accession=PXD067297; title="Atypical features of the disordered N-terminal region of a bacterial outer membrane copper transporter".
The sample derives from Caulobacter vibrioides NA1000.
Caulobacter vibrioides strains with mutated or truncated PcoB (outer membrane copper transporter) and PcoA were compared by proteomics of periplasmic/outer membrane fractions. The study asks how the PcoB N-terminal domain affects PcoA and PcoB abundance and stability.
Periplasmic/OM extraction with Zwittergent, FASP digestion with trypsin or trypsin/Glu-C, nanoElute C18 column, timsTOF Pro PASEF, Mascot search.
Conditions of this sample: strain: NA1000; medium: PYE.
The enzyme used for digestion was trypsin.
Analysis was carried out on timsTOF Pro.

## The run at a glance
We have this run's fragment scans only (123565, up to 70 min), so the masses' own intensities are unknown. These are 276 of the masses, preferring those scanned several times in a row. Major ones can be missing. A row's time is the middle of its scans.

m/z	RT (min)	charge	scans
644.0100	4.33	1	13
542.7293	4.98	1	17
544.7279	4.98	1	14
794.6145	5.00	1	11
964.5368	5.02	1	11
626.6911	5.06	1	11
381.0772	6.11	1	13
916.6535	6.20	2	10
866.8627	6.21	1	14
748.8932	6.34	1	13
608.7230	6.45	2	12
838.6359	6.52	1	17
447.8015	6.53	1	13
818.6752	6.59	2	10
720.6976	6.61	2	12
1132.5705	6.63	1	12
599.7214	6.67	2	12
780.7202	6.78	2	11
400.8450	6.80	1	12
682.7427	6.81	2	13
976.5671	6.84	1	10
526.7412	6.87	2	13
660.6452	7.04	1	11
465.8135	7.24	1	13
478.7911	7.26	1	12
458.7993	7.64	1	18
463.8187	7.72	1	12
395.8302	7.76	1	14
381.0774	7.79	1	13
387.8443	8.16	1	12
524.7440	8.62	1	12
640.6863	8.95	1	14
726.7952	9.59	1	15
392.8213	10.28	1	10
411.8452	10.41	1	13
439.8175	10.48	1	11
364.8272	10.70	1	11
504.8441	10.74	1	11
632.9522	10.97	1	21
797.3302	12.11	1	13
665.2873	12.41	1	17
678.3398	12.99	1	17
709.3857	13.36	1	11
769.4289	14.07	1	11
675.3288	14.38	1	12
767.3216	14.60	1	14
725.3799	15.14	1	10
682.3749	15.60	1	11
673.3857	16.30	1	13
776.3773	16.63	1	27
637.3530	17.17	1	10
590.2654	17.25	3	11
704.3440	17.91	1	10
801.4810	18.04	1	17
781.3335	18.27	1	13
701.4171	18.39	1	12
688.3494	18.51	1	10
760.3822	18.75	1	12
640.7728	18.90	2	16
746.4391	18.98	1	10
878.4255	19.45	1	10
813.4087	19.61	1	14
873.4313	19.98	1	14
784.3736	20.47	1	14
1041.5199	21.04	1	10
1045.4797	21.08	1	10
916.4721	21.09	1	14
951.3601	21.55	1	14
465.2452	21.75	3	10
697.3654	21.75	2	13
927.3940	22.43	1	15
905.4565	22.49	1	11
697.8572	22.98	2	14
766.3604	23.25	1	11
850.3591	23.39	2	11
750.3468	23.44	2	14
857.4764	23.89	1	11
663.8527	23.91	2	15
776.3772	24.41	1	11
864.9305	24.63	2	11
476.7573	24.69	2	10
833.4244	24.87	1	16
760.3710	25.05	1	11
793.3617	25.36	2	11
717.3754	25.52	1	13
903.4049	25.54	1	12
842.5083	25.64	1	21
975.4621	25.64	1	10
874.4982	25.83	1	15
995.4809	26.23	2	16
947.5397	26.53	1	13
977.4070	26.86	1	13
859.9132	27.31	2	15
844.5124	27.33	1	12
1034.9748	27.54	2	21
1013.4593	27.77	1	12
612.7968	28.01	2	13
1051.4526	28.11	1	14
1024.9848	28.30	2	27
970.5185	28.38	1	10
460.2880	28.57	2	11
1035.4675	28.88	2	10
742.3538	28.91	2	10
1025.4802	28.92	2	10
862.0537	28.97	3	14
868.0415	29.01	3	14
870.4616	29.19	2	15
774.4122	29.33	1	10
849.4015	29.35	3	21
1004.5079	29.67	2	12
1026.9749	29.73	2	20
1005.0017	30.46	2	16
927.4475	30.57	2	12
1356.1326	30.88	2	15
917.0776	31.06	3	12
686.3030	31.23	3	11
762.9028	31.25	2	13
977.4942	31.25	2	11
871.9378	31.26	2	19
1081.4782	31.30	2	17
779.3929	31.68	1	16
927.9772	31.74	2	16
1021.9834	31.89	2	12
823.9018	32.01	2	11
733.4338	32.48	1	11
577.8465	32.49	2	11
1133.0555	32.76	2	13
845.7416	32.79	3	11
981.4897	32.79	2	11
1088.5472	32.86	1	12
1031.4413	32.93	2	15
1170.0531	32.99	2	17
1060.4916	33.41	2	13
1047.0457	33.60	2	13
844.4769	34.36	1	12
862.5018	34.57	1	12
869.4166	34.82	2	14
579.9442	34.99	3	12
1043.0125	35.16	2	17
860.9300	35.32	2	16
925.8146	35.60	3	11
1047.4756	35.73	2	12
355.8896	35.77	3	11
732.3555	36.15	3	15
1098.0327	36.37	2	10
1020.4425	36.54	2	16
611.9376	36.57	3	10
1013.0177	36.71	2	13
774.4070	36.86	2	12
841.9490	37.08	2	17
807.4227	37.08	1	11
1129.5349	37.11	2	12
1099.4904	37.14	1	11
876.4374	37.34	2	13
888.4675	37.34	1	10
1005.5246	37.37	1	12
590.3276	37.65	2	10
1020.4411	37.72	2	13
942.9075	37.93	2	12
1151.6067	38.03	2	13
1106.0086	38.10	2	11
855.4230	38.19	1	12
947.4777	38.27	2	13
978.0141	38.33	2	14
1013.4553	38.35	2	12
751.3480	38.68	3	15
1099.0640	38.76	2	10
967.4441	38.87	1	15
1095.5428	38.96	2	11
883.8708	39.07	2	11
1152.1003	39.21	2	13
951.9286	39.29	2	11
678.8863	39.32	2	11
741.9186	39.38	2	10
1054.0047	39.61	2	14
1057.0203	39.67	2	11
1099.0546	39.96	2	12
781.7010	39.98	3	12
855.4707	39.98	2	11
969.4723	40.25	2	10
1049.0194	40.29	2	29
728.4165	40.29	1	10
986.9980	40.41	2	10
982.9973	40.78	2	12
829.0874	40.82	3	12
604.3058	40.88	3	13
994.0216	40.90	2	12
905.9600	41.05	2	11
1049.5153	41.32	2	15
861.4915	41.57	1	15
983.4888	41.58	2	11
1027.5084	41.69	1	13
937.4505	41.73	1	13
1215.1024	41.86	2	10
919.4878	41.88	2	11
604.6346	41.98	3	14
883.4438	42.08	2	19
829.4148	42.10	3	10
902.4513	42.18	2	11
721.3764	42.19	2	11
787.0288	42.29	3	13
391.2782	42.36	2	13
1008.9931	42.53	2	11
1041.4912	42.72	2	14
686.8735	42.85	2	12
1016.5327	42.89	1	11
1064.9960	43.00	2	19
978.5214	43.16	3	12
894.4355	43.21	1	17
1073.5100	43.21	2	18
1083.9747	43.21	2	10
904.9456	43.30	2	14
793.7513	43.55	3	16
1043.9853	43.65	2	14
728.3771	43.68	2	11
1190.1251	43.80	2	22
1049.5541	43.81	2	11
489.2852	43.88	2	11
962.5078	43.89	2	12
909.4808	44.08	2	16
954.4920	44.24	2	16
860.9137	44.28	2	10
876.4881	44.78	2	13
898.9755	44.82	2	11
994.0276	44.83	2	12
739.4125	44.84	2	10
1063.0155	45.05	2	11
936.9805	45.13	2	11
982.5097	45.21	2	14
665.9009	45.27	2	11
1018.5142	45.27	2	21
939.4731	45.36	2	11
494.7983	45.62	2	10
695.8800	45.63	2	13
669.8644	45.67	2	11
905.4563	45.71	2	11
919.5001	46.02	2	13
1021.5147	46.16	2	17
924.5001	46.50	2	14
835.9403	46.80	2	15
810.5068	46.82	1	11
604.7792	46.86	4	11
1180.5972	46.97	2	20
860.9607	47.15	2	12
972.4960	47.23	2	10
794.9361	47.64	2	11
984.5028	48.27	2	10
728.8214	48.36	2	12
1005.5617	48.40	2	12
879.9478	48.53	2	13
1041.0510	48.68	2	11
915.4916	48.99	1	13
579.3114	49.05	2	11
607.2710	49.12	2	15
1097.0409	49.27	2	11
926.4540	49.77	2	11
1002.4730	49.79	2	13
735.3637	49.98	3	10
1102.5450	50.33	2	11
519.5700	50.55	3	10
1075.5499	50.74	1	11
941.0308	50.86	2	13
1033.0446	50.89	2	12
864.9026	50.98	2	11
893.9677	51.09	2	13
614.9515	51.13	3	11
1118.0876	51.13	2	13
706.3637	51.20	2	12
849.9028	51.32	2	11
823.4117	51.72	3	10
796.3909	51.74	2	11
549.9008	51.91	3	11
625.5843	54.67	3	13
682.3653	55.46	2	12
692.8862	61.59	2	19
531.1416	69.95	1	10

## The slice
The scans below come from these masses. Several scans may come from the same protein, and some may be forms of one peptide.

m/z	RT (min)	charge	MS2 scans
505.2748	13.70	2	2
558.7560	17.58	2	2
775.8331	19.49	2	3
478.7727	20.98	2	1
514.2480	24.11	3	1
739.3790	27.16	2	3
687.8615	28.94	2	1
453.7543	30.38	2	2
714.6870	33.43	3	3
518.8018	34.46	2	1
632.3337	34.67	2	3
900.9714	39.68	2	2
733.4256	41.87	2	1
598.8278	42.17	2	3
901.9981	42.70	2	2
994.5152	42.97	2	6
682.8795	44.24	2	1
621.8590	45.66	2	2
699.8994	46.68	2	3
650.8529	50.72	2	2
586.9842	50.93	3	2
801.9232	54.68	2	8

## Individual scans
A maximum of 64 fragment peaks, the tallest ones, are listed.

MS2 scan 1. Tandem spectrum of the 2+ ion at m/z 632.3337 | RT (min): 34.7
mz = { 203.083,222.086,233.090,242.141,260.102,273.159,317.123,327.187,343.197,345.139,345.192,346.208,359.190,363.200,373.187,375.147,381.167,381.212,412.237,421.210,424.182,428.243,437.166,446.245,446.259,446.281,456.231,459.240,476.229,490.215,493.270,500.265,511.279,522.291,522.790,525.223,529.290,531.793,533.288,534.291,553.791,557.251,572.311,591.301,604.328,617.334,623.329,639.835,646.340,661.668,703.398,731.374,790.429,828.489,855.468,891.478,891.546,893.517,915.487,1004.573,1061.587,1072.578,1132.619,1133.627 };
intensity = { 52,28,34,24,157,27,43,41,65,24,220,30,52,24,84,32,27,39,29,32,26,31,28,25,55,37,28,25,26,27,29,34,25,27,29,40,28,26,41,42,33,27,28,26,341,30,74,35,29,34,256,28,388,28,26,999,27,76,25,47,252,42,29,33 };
Call: MAGITSVASDALK
Conf.: 99%
From: MerR-family transcriptional regulator (CCNA_02822, A0A0H3CAT0)
Assigned peaks: 203.08 b(2) | 260.10 b(3) | 343.20 y(7)-H2O^2 | 345.14 internal ASDA | 345.19 a(4) | 359.19 internal GITS | 373.19 b(4) | 428.24 y(4)-H2O | 446.25 y(9)^2 | 446.26 y(4) | 456.23 b(5)-H2O | 522.29 y(11)-H2O^2 | 522.79 y(11)-NH3^2 | 533.29 y(5) | 604.33 y(6) | 623.33 parent-H2O^2 | 703.40 y(7) | 731.37 b(8) | 790.43 y(8) | 891.48 y(9) | 1004.57 y(10) | 1061.59 y(11) | 1132.62 y(12) | 1133.63 y(12) isotope

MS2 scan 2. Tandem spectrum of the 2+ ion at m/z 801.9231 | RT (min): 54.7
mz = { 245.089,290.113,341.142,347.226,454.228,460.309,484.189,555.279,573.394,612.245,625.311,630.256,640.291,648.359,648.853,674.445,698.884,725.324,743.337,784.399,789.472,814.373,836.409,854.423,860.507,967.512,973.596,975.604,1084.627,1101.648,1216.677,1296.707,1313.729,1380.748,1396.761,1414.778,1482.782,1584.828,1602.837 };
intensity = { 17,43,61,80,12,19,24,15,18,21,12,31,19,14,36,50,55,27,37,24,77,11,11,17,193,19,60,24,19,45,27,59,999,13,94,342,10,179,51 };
Call: GMTPDQLADTLISLK
Conf.: 99%
From: Large ribosomal subunit protein uL29 (rpmC, B8H4E2)
Assigned peaks: 290.11 b(3) | 341.14 internal PDQ | 347.23 y(3) | 454.23 internal PDQL | 460.31 y(4) | 484.19 b(5)-H2O | 573.39 y(5) | 612.25 b(6)-H2O | 630.26 b(6) | 640.29 internal PDQLAD | 648.36 y(12)-H2O^2 | 648.85 y(12)-NH3^2 | 674.45 y(6) | 698.88 y(13)-H2O^2 | 725.32 b(7)-H2O | 743.34 b(7) | 789.47 y(7) | 814.37 b(8) | 860.51 y(8) | 973.60 y(9) | 1084.63 y(10)-NH3 | 1101.65 y(10) | 1216.68 y(11) | 1296.71 y(12)-NH3 | 1313.73 y(12) | 1396.76 y(13)-H2O | 1414.78 y(13) | 1602.84 parent

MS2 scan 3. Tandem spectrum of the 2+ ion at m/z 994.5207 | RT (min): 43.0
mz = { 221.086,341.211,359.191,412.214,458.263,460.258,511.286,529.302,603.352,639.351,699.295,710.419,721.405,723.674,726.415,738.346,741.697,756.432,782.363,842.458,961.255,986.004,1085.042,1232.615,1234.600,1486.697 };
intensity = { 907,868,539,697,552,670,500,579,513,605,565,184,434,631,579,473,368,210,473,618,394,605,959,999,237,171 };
Call: unassigned

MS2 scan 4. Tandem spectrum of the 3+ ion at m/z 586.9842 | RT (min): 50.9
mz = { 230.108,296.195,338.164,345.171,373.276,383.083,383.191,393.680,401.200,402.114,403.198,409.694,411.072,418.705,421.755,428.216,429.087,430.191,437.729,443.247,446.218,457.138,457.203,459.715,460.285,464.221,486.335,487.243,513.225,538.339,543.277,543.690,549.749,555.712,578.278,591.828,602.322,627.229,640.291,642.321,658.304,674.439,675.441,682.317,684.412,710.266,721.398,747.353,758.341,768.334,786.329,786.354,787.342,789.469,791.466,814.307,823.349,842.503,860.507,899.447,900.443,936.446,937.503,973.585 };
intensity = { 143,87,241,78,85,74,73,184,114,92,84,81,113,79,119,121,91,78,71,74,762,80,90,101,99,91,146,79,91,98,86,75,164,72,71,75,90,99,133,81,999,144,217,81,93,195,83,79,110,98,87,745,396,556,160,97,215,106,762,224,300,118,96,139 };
Against scan 2, the neutral mass is about 156.10 Da heavier. The peaks in common include that scan's y(6), y(7), y(8) and y(9). Moved by the same mass: scan 2's b(3) to 446.22 (b(4) here), b(6) to 786.35 (b(7) here), b(7) to 899.45 (b(8) here).
Call: RGMTPDQLADTLISLK
Conf.: 99%
From: Large ribosomal subunit protein uL29 (rpmC, B8H4E2)
Assigned peaks: 345.17 b(3) | 393.68 b(7)^2 | 401.20 internal LADT | 421.76 y(8)-H2O^2 | 428.22 b(4)-H2O | 443.25 internal DTLI | 446.22 b(4) | 543.28 b(5) | 640.29 b(6)-H2O | 658.30 b(6) | 674.44 y(6) | 768.33 b(7)-H2O | 786.35 b(7) | 789.47 y(7) | 842.50 y(8)-H2O | 860.51 y(8) | 899.45 b(8) | 973.59 y(9)

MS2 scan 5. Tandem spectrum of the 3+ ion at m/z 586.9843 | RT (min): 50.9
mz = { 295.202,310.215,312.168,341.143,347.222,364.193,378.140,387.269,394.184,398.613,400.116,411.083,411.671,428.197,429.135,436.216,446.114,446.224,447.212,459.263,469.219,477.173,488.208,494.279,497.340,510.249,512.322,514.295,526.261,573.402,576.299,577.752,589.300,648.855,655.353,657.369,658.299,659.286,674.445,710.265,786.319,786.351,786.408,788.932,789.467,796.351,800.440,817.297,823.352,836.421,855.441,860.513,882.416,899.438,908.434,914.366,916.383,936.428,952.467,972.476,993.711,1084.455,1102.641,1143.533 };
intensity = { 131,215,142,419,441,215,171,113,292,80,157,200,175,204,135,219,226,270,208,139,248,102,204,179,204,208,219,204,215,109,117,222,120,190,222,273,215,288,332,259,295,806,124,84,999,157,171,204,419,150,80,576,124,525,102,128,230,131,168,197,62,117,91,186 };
The same precursor as scan 4 and at about the same time. The peaks in common include scan 4's b(4), b(6), b(7), b(8), y(6), y(7) and y(8).
Call: RGMTPDQLADTLISLK
Conf.: 99%
From: Large ribosomal subunit protein uL29 (rpmC, B8H4E2)
Assigned peaks: 347.22 y(3) | 446.22 b(4) | 573.40 y(5) | 648.86 y(12)-NH3^2 | 657.37 y(12)^2 | 658.30 b(6) | 674.45 y(6) | 786.35 b(7) | 789.47 y(7) | 860.51 y(8) | 882.42 b(8)-NH3 | 899.44 b(8) | 952.47 b(9)-H2O

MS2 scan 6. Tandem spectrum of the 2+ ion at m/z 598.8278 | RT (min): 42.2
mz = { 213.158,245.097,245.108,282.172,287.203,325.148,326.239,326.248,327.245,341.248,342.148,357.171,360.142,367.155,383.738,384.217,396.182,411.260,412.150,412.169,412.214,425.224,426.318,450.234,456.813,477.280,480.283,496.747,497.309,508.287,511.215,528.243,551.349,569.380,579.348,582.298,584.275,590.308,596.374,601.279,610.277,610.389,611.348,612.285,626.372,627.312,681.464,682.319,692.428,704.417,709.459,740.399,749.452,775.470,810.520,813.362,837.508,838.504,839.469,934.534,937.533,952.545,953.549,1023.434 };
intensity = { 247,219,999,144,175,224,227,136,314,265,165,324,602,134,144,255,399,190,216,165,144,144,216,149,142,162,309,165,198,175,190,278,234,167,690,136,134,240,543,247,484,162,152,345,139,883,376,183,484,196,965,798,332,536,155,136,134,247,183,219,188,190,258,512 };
Call: VILVGNLGADPE
Conf.: 99%
From: Single-stranded DNA-binding protein (ssb, Q9A894)
Assigned peaks: 213.16 b(2) | 326.25 b(3) | 360.14 y(3) | 579.35 b(6)-NH3 | 590.31 parent-NH3^2 | 596.37 b(6) | 601.28 y(6) | 681.46 a(7) | 692.43 b(7)-NH3 | 709.46 b(7) | 749.45 b(8)-NH3 | 837.51 b(9) | 934.53 b(10)-H2O | 952.55 b(10)

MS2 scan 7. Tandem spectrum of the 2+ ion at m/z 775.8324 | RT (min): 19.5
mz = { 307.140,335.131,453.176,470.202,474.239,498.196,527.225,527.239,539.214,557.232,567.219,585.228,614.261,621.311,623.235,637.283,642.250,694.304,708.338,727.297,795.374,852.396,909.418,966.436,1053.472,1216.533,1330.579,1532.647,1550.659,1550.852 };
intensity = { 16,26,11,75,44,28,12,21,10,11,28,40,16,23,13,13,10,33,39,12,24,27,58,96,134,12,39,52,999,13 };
Call: YGGGYSGGGSSFGGGQR
Conf.: 99%
From: Single-stranded DNA-binding protein (ssb, Q9A894)
Assigned peaks: 307.14 a(4) | 335.13 b(4) | 470.20 a(5) | 474.24 y(5) | 498.20 b(5) | 527.24 y(12)^2 | 557.23 a(6) | 567.22 b(6)-H2O | 585.23 b(6) | 614.26 a(7) | 621.31 y(6) | 637.28 y(14)^2 | 642.25 b(7) | 694.30 y(16)^2 | 708.34 y(7) | 795.37 y(8) | 852.40 y(9) | 909.42 y(10) | 966.44 y(11) | 1053.47 y(12) | 1216.53 y(13) | 1330.58 y(15) | 1550.66 parent

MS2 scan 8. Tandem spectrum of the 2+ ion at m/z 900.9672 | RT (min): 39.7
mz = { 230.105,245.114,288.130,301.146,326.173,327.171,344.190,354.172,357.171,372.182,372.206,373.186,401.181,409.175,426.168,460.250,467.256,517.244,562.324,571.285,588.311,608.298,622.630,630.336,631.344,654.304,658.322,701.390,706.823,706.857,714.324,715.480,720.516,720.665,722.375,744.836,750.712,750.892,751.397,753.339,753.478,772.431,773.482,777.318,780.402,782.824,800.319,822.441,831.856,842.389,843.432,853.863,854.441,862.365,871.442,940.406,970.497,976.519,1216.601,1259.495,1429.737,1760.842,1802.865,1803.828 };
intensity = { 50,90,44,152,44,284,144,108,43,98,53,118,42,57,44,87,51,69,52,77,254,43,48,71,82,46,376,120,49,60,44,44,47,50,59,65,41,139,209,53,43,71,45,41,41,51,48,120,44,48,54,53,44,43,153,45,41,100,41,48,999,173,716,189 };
Call: SAAAAPVEQGFAIQLDGR
Conf.: 90%
From: ATP12 family chaperone protein (CCNA_02056, A0A0H3C829)
Assigned peaks: 301.15 b(4) | 344.19 a(5) | 354.17 b(5)-H2O | 372.18 b(5) | 460.25 y(4) | 571.29 y(5)-NH3 | 588.31 y(5) | 608.30 y(11)-H2O^2 | 658.32 internal PVEQGF | 701.39 y(6) | 706.86 y(13)-NH3^2 | 750.89 y(14)^2 | 751.40 y(14)^2 isotope | 772.43 y(7) | 976.52 y(9) | 1216.60 y(11)-NH3 | 1429.74 y(13)

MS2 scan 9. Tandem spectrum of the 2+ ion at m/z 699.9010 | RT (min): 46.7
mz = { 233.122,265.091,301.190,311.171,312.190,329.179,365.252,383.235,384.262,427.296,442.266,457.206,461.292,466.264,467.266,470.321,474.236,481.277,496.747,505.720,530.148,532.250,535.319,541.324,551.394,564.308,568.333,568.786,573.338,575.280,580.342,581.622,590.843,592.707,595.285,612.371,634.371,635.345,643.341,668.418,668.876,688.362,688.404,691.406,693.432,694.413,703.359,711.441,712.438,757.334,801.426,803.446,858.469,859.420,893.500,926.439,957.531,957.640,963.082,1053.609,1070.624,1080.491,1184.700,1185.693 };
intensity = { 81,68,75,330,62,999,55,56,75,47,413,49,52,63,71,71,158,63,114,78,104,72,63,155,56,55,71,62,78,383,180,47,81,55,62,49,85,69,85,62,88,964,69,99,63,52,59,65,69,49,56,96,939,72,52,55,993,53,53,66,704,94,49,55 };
Call: NTLIVGLITSPDR
Conf.: 99%
From: Putative pyruvate, phosphate dikinase regulatory protein (CC_0001, Q9AC59)
Assigned peaks: 301.19 a(3) | 311.17 b(3)-H2O | 329.18 b(3) | 442.27 b(4) | 457.21 y(4)-NH3 | 474.24 y(4) | 575.28 y(5) | 580.34 b(6)-H2O | 634.37 y(12)-NH3^2 | 688.36 y(6) | 693.43 b(7)-H2O | 694.41 b(7)-NH3 | 711.44 b(7) | 858.47 y(8) | 957.53 y(9) | 1053.61 y(10)-NH3 | 1070.62 y(10)

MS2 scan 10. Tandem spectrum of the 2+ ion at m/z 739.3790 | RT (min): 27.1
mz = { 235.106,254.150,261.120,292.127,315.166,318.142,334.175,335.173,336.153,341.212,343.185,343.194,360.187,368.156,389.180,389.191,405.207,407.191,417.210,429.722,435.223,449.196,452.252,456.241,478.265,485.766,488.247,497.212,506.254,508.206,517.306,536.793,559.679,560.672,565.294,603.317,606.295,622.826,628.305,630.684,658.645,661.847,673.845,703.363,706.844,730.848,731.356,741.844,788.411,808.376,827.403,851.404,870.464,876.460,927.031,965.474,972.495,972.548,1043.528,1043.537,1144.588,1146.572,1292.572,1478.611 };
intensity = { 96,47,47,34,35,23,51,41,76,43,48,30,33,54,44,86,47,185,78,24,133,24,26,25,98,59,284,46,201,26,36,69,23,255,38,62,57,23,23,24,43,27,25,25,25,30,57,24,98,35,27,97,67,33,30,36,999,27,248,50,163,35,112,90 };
Call: YAVTAPSPSAADSLK
Conf.: 90%
From: MerR-family transcriptional regulator (CCNA_02822, A0A0H3CAT0)
Assigned peaks: 235.11 b(2) | 334.18 b(3) | 343.19 internal AVTA | 417.21 b(4)-H2O | 435.22 b(4) | 478.27 a(5) | 488.25 b(5)-H2O | 506.25 b(5) | 603.32 b(6) | 788.41 y(8) | 972.50 y(10) | 1043.54 y(11) | 1144.59 y(12)

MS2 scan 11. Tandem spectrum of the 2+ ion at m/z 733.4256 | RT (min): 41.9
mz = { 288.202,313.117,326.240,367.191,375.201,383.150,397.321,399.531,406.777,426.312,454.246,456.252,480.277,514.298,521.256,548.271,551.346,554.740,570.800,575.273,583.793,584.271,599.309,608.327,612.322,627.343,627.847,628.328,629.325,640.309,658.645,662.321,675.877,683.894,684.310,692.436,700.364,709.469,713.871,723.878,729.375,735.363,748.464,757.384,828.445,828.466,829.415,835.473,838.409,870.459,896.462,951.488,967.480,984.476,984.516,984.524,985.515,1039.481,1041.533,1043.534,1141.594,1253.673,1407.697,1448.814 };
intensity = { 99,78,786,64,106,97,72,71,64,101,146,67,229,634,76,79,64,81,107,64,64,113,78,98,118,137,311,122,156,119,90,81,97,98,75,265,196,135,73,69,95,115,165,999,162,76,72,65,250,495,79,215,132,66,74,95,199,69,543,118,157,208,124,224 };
Compared with scan 6, the neutral mass is about 269.20 Da heavier. Shared peaks include that scan's b(3) and b(7). Moved by the same mass: scan 6's y(3) to 629.33 (y(5) here), y(6) to 870.46 (y(8) here).
Call: VILVGNLGADPEIR
Conf.: 99%
From: Single-stranded DNA-binding protein (ssb, Q9A894)
Assigned peaks: 288.20 y(2) | 326.24 b(3) | 514.30 y(4) | 570.80 y(11)^2 | 627.34 y(12)^2 | 629.33 y(5) | 683.89 y(13)^2 | 692.44 b(7)-NH3 | 700.36 y(6) | 709.47 b(7) | 748.46 b(8)-H2O | 757.38 y(7) | 870.46 y(8) | 967.48 y(9)-NH3 | 984.52 y(9) | 1041.53 y(10) | 1253.67 y(12)

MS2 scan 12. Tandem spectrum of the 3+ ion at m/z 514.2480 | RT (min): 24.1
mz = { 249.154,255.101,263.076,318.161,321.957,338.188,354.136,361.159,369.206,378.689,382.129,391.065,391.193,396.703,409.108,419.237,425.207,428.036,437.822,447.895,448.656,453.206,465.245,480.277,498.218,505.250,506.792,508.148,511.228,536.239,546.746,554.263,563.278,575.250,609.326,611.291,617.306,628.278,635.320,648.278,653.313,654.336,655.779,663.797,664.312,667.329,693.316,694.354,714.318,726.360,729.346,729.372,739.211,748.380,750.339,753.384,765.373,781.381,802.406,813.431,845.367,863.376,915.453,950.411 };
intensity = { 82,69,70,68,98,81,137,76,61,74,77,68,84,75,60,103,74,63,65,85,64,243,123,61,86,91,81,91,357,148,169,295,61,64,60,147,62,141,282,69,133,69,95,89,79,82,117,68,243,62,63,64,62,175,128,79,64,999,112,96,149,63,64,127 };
Call: ITAYAASDHLC[Carbamidomethyl]YR
Conf.: 99%
From: ATP12 family chaperone protein (CCNA_02056, A0A0H3C829)
Assigned peaks: 453.21 internal SDHL | 511.23 y(8)^2 | 546.75 y(9)^2 | 611.29 y(4) | 628.28 y(10)^2 | 663.80 y(11)^2 | 714.32 y(12)^2 | 845.37 y(6)-H2O | 863.38 y(6) | 950.41 y(7)

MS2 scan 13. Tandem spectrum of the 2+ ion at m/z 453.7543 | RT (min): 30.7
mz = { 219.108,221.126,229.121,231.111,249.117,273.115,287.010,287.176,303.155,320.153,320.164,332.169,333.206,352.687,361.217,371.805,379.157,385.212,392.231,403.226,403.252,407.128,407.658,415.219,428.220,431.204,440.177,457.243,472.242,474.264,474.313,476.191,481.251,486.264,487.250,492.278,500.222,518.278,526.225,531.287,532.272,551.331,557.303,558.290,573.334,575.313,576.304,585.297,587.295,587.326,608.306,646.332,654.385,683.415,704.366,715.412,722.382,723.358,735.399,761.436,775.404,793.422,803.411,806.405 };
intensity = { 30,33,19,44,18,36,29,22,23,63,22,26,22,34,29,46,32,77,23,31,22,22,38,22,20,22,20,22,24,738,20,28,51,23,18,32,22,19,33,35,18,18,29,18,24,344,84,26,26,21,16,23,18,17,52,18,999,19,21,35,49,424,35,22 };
Call: LAFTAIDR
Conf.: 99%
From: ATP12 family chaperone protein (CCNA_02056, A0A0H3C829)
Assigned peaks: 229.12 y(4)-NH3^2 | 273.12 y(2)-NH3 | 352.69 y(6)-H2O^2 | 385.21 y(3)-H2O | 403.23 y(3) | 457.24 y(4)-NH3 | 474.26 y(4) | 486.26 b(5)-H2O | 557.30 y(5)-H2O | 558.29 y(5)-NH3 | 575.31 y(5) | 704.37 y(6)-H2O | 722.38 y(6) | 775.40 y(7)-H2O | 793.42 y(7)

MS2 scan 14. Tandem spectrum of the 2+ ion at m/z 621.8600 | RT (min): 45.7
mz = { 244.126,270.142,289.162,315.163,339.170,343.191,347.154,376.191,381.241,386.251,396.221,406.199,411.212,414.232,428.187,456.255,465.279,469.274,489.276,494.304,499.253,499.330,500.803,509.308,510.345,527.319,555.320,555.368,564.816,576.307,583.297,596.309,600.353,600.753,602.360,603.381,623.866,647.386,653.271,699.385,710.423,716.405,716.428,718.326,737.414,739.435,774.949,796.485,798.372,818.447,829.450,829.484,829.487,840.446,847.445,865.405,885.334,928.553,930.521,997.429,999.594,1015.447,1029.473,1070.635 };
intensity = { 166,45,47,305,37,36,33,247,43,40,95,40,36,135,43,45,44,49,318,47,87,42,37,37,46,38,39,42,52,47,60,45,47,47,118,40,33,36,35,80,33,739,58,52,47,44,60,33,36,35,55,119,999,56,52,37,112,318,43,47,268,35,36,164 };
Call: TAAAVINLLSGGR
Conf.: 99%
From: Putative pyruvate, phosphate dikinase regulatory protein (CC_0001, Q9AC59)
Assigned peaks: 244.13 b(3) | 289.16 y(3) | 315.16 b(4) | 376.19 y(4) | 396.22 b(5)-H2O | 414.23 b(5) | 489.28 y(5) | 509.31 b(6)-H2O | 527.32 b(6) | 602.36 y(6) | 699.39 y(7)-NH3 | 716.41 y(7) | 737.41 b(8)-NH3 | 829.49 y(8) | 928.55 y(9) | 999.59 y(10) | 1070.64 y(11)

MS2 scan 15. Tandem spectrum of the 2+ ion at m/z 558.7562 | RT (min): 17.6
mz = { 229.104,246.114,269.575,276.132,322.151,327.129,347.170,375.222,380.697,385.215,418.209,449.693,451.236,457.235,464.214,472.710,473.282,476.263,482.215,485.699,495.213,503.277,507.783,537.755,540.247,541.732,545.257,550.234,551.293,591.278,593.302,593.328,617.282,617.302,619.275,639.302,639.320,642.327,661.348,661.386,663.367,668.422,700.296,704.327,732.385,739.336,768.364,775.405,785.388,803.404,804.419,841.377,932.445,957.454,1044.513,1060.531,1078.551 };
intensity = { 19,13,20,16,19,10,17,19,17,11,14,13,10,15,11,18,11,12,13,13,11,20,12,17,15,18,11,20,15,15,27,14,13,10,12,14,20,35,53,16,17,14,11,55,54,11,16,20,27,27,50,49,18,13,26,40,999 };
Call: FQAATGQVEK + a calcium ion in place of two protons (+37.947 Da) (site open)
Conf.: 35%
From: Large ribosomal subunit protein uL29 (rpmC, B8H4E2), if the peptide is right
Assigned peaks: 276.13 b(2) | 347.17 b(3) | 418.21 b(4) | 550.23 parent-NH3^2 | 704.33 b(7) | 775.41 a(8) | 785.39 b(8)-H2O | 803.40 b(8) | 841.38 y(8)

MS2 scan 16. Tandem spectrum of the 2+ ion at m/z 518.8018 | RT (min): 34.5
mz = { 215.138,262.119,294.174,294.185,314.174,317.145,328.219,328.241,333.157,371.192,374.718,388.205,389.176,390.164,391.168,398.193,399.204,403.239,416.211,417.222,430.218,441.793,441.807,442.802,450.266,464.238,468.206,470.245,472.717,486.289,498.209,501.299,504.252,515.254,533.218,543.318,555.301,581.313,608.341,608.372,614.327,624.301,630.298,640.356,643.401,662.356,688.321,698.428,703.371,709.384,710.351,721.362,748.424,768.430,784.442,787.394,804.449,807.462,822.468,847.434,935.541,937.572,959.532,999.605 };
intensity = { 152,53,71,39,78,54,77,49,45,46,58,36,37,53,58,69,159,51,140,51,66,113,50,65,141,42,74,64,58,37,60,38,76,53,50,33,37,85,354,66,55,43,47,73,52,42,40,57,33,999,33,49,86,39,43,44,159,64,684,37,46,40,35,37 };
Call: TLITGTGVFK
Conf.: 99%
From: Thioesterase superfamily protein (CCNA_03418, A0A0H3CBJ3)
Assigned peaks: 215.14 b(2) | 294.19 y(2) | 317.15 internal TGTG | 328.22 b(3) | 450.27 y(4) | 486.29 b(5) | 608.34 y(6) | 709.38 y(7) | 804.45 y(8)-H2O | 822.47 y(8) | 935.54 y(9)

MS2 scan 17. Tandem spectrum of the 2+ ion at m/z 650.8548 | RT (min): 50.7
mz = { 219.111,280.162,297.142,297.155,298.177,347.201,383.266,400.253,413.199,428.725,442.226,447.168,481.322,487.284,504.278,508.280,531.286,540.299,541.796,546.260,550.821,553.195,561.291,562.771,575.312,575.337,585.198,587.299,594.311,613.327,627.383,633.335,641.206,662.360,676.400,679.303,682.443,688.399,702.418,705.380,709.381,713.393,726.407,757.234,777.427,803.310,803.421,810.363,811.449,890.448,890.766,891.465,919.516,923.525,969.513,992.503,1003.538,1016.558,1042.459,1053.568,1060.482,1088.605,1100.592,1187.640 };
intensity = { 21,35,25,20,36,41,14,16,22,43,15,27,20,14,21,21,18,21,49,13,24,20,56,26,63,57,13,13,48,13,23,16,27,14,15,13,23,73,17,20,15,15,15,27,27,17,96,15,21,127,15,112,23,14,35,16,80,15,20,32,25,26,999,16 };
Call: LSPLSDILDATR
Conf.: 99%
From: MerR-family transcriptional regulator (CCNA_02822, A0A0H3CAT0)
Assigned peaks: 280.16 b(3)-H2O | 298.18 b(3) | 347.20 y(3) | 413.20 internal PLSD | 541.80 y(10)-H2O^2 | 575.31 y(5) | 594.31 y(11)^2 | 613.33 b(6) | 688.40 y(6) | 726.41 b(7) | 803.42 y(7) | 890.45 y(8) | 1003.54 y(9) | 1100.59 y(10) | 1187.64 y(11)

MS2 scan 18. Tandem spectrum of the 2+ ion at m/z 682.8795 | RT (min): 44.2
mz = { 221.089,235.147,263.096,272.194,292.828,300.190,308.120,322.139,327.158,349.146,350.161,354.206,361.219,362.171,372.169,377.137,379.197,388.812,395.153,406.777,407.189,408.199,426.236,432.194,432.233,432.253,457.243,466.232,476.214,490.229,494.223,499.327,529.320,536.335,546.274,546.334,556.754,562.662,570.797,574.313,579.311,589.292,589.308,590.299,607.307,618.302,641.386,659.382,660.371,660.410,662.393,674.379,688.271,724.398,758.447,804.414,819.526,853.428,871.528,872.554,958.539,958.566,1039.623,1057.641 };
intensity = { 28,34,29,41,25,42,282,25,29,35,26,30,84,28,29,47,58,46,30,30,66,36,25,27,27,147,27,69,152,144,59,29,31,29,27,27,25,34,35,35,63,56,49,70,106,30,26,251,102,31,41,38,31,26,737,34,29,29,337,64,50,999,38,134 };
Call: SGYVSIVNLASVR
Conf.: 99%
From: Molybdenum cofactor sulfurase related protein (CCNA_00915, A0A0H3C6N0)
Assigned peaks: 300.19 internal VSI | 308.12 b(3) | 361.22 y(3) | 379.20 a(4) | 407.19 b(4) | 432.25 y(4) | 466.23 a(5) | 476.21 b(5)-H2O | 494.22 b(5) | 529.32 y(10)^2 | 579.31 a(6) | 589.29 b(6)-H2O | 607.31 b(6) | 659.38 y(6) | 758.45 y(7) | 871.53 y(8) | 958.57 y(9) | 1039.62 y(10)-H2O | 1057.64 y(10)

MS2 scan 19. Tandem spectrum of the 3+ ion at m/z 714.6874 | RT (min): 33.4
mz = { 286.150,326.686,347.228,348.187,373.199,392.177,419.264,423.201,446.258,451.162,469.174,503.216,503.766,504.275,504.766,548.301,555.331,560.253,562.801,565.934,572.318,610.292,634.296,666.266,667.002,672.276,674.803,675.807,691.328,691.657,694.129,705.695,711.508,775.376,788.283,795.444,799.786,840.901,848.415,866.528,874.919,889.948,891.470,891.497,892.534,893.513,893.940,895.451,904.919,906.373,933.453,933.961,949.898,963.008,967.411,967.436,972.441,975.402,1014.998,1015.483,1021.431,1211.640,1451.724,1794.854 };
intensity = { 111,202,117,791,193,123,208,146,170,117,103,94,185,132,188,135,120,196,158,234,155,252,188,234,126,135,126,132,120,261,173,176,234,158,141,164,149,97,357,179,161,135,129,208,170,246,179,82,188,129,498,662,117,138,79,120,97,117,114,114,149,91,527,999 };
Call: LYAVEDGPSGFDPAAPAHISK
Conf.: 90%
From: Molybdenum cofactor sulfurase related protein (CCNA_00915, A0A0H3C6N0)
Assigned peaks: 347.23 y(3) | 348.19 b(3) | 446.26 y(9)^2 | 503.77 y(10)^2 | 555.33 y(5) | 691.33 b(6) | 775.38 y(16)-NH3^2 | 848.42 y(17)^2 | 891.50 y(9) | 933.45 y(19)^2 | 933.96 y(19)^2 isotope | 1015.00 y(20)^2 | 1451.72 y(15) | 1794.85 y(18)

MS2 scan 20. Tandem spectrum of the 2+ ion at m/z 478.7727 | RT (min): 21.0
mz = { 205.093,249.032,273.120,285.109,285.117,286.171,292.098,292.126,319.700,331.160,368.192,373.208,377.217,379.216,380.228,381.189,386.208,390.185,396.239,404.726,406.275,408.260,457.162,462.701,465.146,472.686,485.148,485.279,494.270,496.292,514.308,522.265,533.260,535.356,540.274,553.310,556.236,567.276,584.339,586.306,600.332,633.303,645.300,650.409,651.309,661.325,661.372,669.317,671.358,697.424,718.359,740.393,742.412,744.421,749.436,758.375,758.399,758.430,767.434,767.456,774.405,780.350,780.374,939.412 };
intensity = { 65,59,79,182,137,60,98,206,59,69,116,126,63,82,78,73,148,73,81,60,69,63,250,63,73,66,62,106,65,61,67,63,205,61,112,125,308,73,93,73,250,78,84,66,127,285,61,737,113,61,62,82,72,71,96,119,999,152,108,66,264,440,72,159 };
Call: VVSAGGLKPE
Conf.: 55%
From: MerR-family transcriptional regulator (CCNA_02822, A0A0H3CAT0), if the peptide is right
Assigned peaks: 286.17 b(3) | 373.21 y(3) | 396.24 b(9)-H2O^2 | 584.34 b(7) | 600.33 y(6) | 740.39 y(8)-H2O | 758.40 y(8)

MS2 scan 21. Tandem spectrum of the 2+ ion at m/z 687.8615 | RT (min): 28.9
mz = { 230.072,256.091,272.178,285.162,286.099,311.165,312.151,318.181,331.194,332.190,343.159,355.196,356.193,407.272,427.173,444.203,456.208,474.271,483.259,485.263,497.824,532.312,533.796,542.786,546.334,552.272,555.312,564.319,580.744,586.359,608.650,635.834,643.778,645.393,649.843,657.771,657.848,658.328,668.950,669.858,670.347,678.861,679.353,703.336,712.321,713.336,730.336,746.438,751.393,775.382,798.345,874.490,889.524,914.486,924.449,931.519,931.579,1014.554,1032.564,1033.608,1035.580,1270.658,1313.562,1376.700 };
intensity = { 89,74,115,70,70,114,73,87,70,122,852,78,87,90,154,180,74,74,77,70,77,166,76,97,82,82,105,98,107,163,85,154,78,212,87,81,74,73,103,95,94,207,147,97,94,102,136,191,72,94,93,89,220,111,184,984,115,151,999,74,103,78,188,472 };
Call: NDLTGQTLSLGGAK
Conf.: 99%
From: Molybdenum cofactor sulfurase related protein (CCNA_00915, A0A0H3C6N0)
Assigned peaks: 332.19 y(4) | 343.16 b(3) | 444.20 b(4) | 532.31 y(6) | 564.32 y(12)-H2O^2 | 645.39 y(7) | 678.86 parent-H2O^2 | 679.35 parent-NH3^2 | 712.32 b(7)-H2O | 730.34 b(7) | 746.44 y(8) | 874.49 y(9) | 914.49 y(10)-NH3 | 931.52 y(10) | 1014.55 y(11)-H2O | 1032.56 y(11)

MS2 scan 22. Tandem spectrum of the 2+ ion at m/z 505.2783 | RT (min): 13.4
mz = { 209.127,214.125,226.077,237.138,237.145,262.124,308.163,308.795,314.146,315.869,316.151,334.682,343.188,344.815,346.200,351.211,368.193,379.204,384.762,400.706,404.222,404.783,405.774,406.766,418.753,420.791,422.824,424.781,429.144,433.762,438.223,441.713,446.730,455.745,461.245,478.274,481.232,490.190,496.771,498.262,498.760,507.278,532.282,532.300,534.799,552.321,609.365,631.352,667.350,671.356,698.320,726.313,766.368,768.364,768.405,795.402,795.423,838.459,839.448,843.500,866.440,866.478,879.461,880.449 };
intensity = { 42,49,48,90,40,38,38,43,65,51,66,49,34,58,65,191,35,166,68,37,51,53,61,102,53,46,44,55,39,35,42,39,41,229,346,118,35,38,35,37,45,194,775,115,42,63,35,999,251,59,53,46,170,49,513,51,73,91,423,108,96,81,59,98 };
Call: VAAHVAGAASR
Conf.: 99%
From: DNA repair protein RecO (recO, B8GVD0)
Assigned peaks: 351.21 a(4) | 379.20 b(4) | 404.22 y(4) | 455.75 y(10)^2 | 461.25 y(5) | 478.27 b(5) | 496.77 parent-NH3^2 | 532.28 y(6) | 631.35 y(7) | 768.41 y(8) | 839.45 y(9)

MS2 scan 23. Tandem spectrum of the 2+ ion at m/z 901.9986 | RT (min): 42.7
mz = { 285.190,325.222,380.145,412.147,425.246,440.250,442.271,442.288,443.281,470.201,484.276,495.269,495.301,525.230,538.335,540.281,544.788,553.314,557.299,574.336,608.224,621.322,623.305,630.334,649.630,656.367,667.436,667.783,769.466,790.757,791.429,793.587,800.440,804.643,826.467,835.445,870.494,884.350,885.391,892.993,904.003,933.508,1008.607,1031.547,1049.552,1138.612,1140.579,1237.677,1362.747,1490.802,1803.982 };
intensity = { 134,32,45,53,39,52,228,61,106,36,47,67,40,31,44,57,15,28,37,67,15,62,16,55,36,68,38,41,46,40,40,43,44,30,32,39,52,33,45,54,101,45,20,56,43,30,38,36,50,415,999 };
Call: IAGAPGVVMHTIVDPGLR
Conf.: 90%
From: Putative pyruvate, phosphate dikinase regulatory protein (CC_0001, Q9AC59)
Assigned peaks: 425.25 y(4)-NH3 | 442.27 y(4) | 495.27 y(9)-H2O^2 | 540.28 y(5)-NH3 | 557.30 y(5) | 656.37 y(6) | 769.47 y(7) | 870.49 y(8) | 892.99 parent-H2O^2 | 933.51 b(10) | 1138.61 y(10) | 1237.68 y(11) | 1490.80 y(14)

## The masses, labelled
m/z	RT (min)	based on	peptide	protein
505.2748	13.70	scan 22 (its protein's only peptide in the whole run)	VAAHVAGAASR	recO (rests on one peptide)
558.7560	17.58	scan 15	FQAATGQVEK, carrying a calcium ion in place of two protons (+37.947 Da) at an undetermined site (only a guess)	rpmC, if the peptide is right
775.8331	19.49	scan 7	YGGGYSGGGSSFGGGQR	ssb
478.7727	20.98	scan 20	VVSAGGLKPE (uncertain)	MerR-family transcriptional regulator (A0A0H3CAT0), if the peptide is right
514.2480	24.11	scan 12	ITAYAASDHLC[Carbamidomethyl]YR	ATP12 family chaperone protein (A0A0H3C829)
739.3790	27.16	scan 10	YAVTAPSPSAADSLK	MerR-family transcriptional regulator (A0A0H3CAT0)
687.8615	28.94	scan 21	NDLTGQTLSLGGAK	Molybdenum cofactor sulfurase related protein (A0A0H3C6N0)
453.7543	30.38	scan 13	LAFTAIDR	ATP12 family chaperone protein (A0A0H3C829)
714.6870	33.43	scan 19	LYAVEDGPSGFDPAAPAHISK	Molybdenum cofactor sulfurase related protein (A0A0H3C6N0)
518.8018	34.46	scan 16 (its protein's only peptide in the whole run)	TLITGTGVFK	Thioesterase superfamily protein (A0A0H3CBJ3) (rests on one peptide)
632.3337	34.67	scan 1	MAGITSVASDALK	MerR-family transcriptional regulator (A0A0H3CAT0)
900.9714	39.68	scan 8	SAAAAPVEQGFAIQLDGR	ATP12 family chaperone protein (A0A0H3C829)
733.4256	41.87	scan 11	VILVGNLGADPEIR	ssb
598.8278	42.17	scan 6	VILVGNLGADPE	ssb
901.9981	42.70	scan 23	IAGAPGVVMHTIVDPGLR	CC_0001
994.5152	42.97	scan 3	unknown	-
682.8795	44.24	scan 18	SGYVSIVNLASVR	Molybdenum cofactor sulfurase related protein (A0A0H3C6N0)
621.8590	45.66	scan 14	TAAAVINLLSGGR	CC_0001
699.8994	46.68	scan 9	NTLIVGLITSPDR	CC_0001
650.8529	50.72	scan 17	LSPLSDILDATR	MerR-family transcriptional regulator (A0A0H3CAT0)
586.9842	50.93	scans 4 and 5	RGMTPDQLADTLISLK	rpmC
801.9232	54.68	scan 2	GMTPDQLADTLISLK	rpmC

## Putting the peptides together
- Scans 1, 10 and 17: 3 peptides of MerR-family transcriptional regulator (CCNA_02822, A0A0H3CAT0). These scans cover residues 73-85, 165-176 and 183-197 of its 284 residues. Scan 20 may belong here too.
- Scans 2, 4 and 5: 2 peptides of Large ribosomal subunit protein uL29 (rpmC, B8H4E2). These scans cover residues 7-22 of its 63 residues. Scan 15 may belong here too.
- Scans 6, 7 and 11: 3 peptides of Single-stranded DNA-binding protein (ssb, Q9A894). These scans cover residues 8-21 and 131-147 of its 167 residues.
- Scans 8, 12 and 13: 3 peptides of ATP12 family chaperone protein (CCNA_02056, A0A0H3C829). These scans cover residues 17-34, 76-83 and 95-107 of its 241 residues.
- Scans 9, 14 and 23: 3 peptides of Putative pyruvate, phosphate dikinase regulatory protein (CC_0001, Q9AC59). These scans cover residues 94-111, 229-241 and 296-308 of its 315 residues.
- Scans 18, 19 and 21: 3 peptides of Molybdenum cofactor sulfurase related protein (CCNA_00915, A0A0H3C6N0). These scans cover residues 37-57, 138-150 and 180-193 of its 253 residues.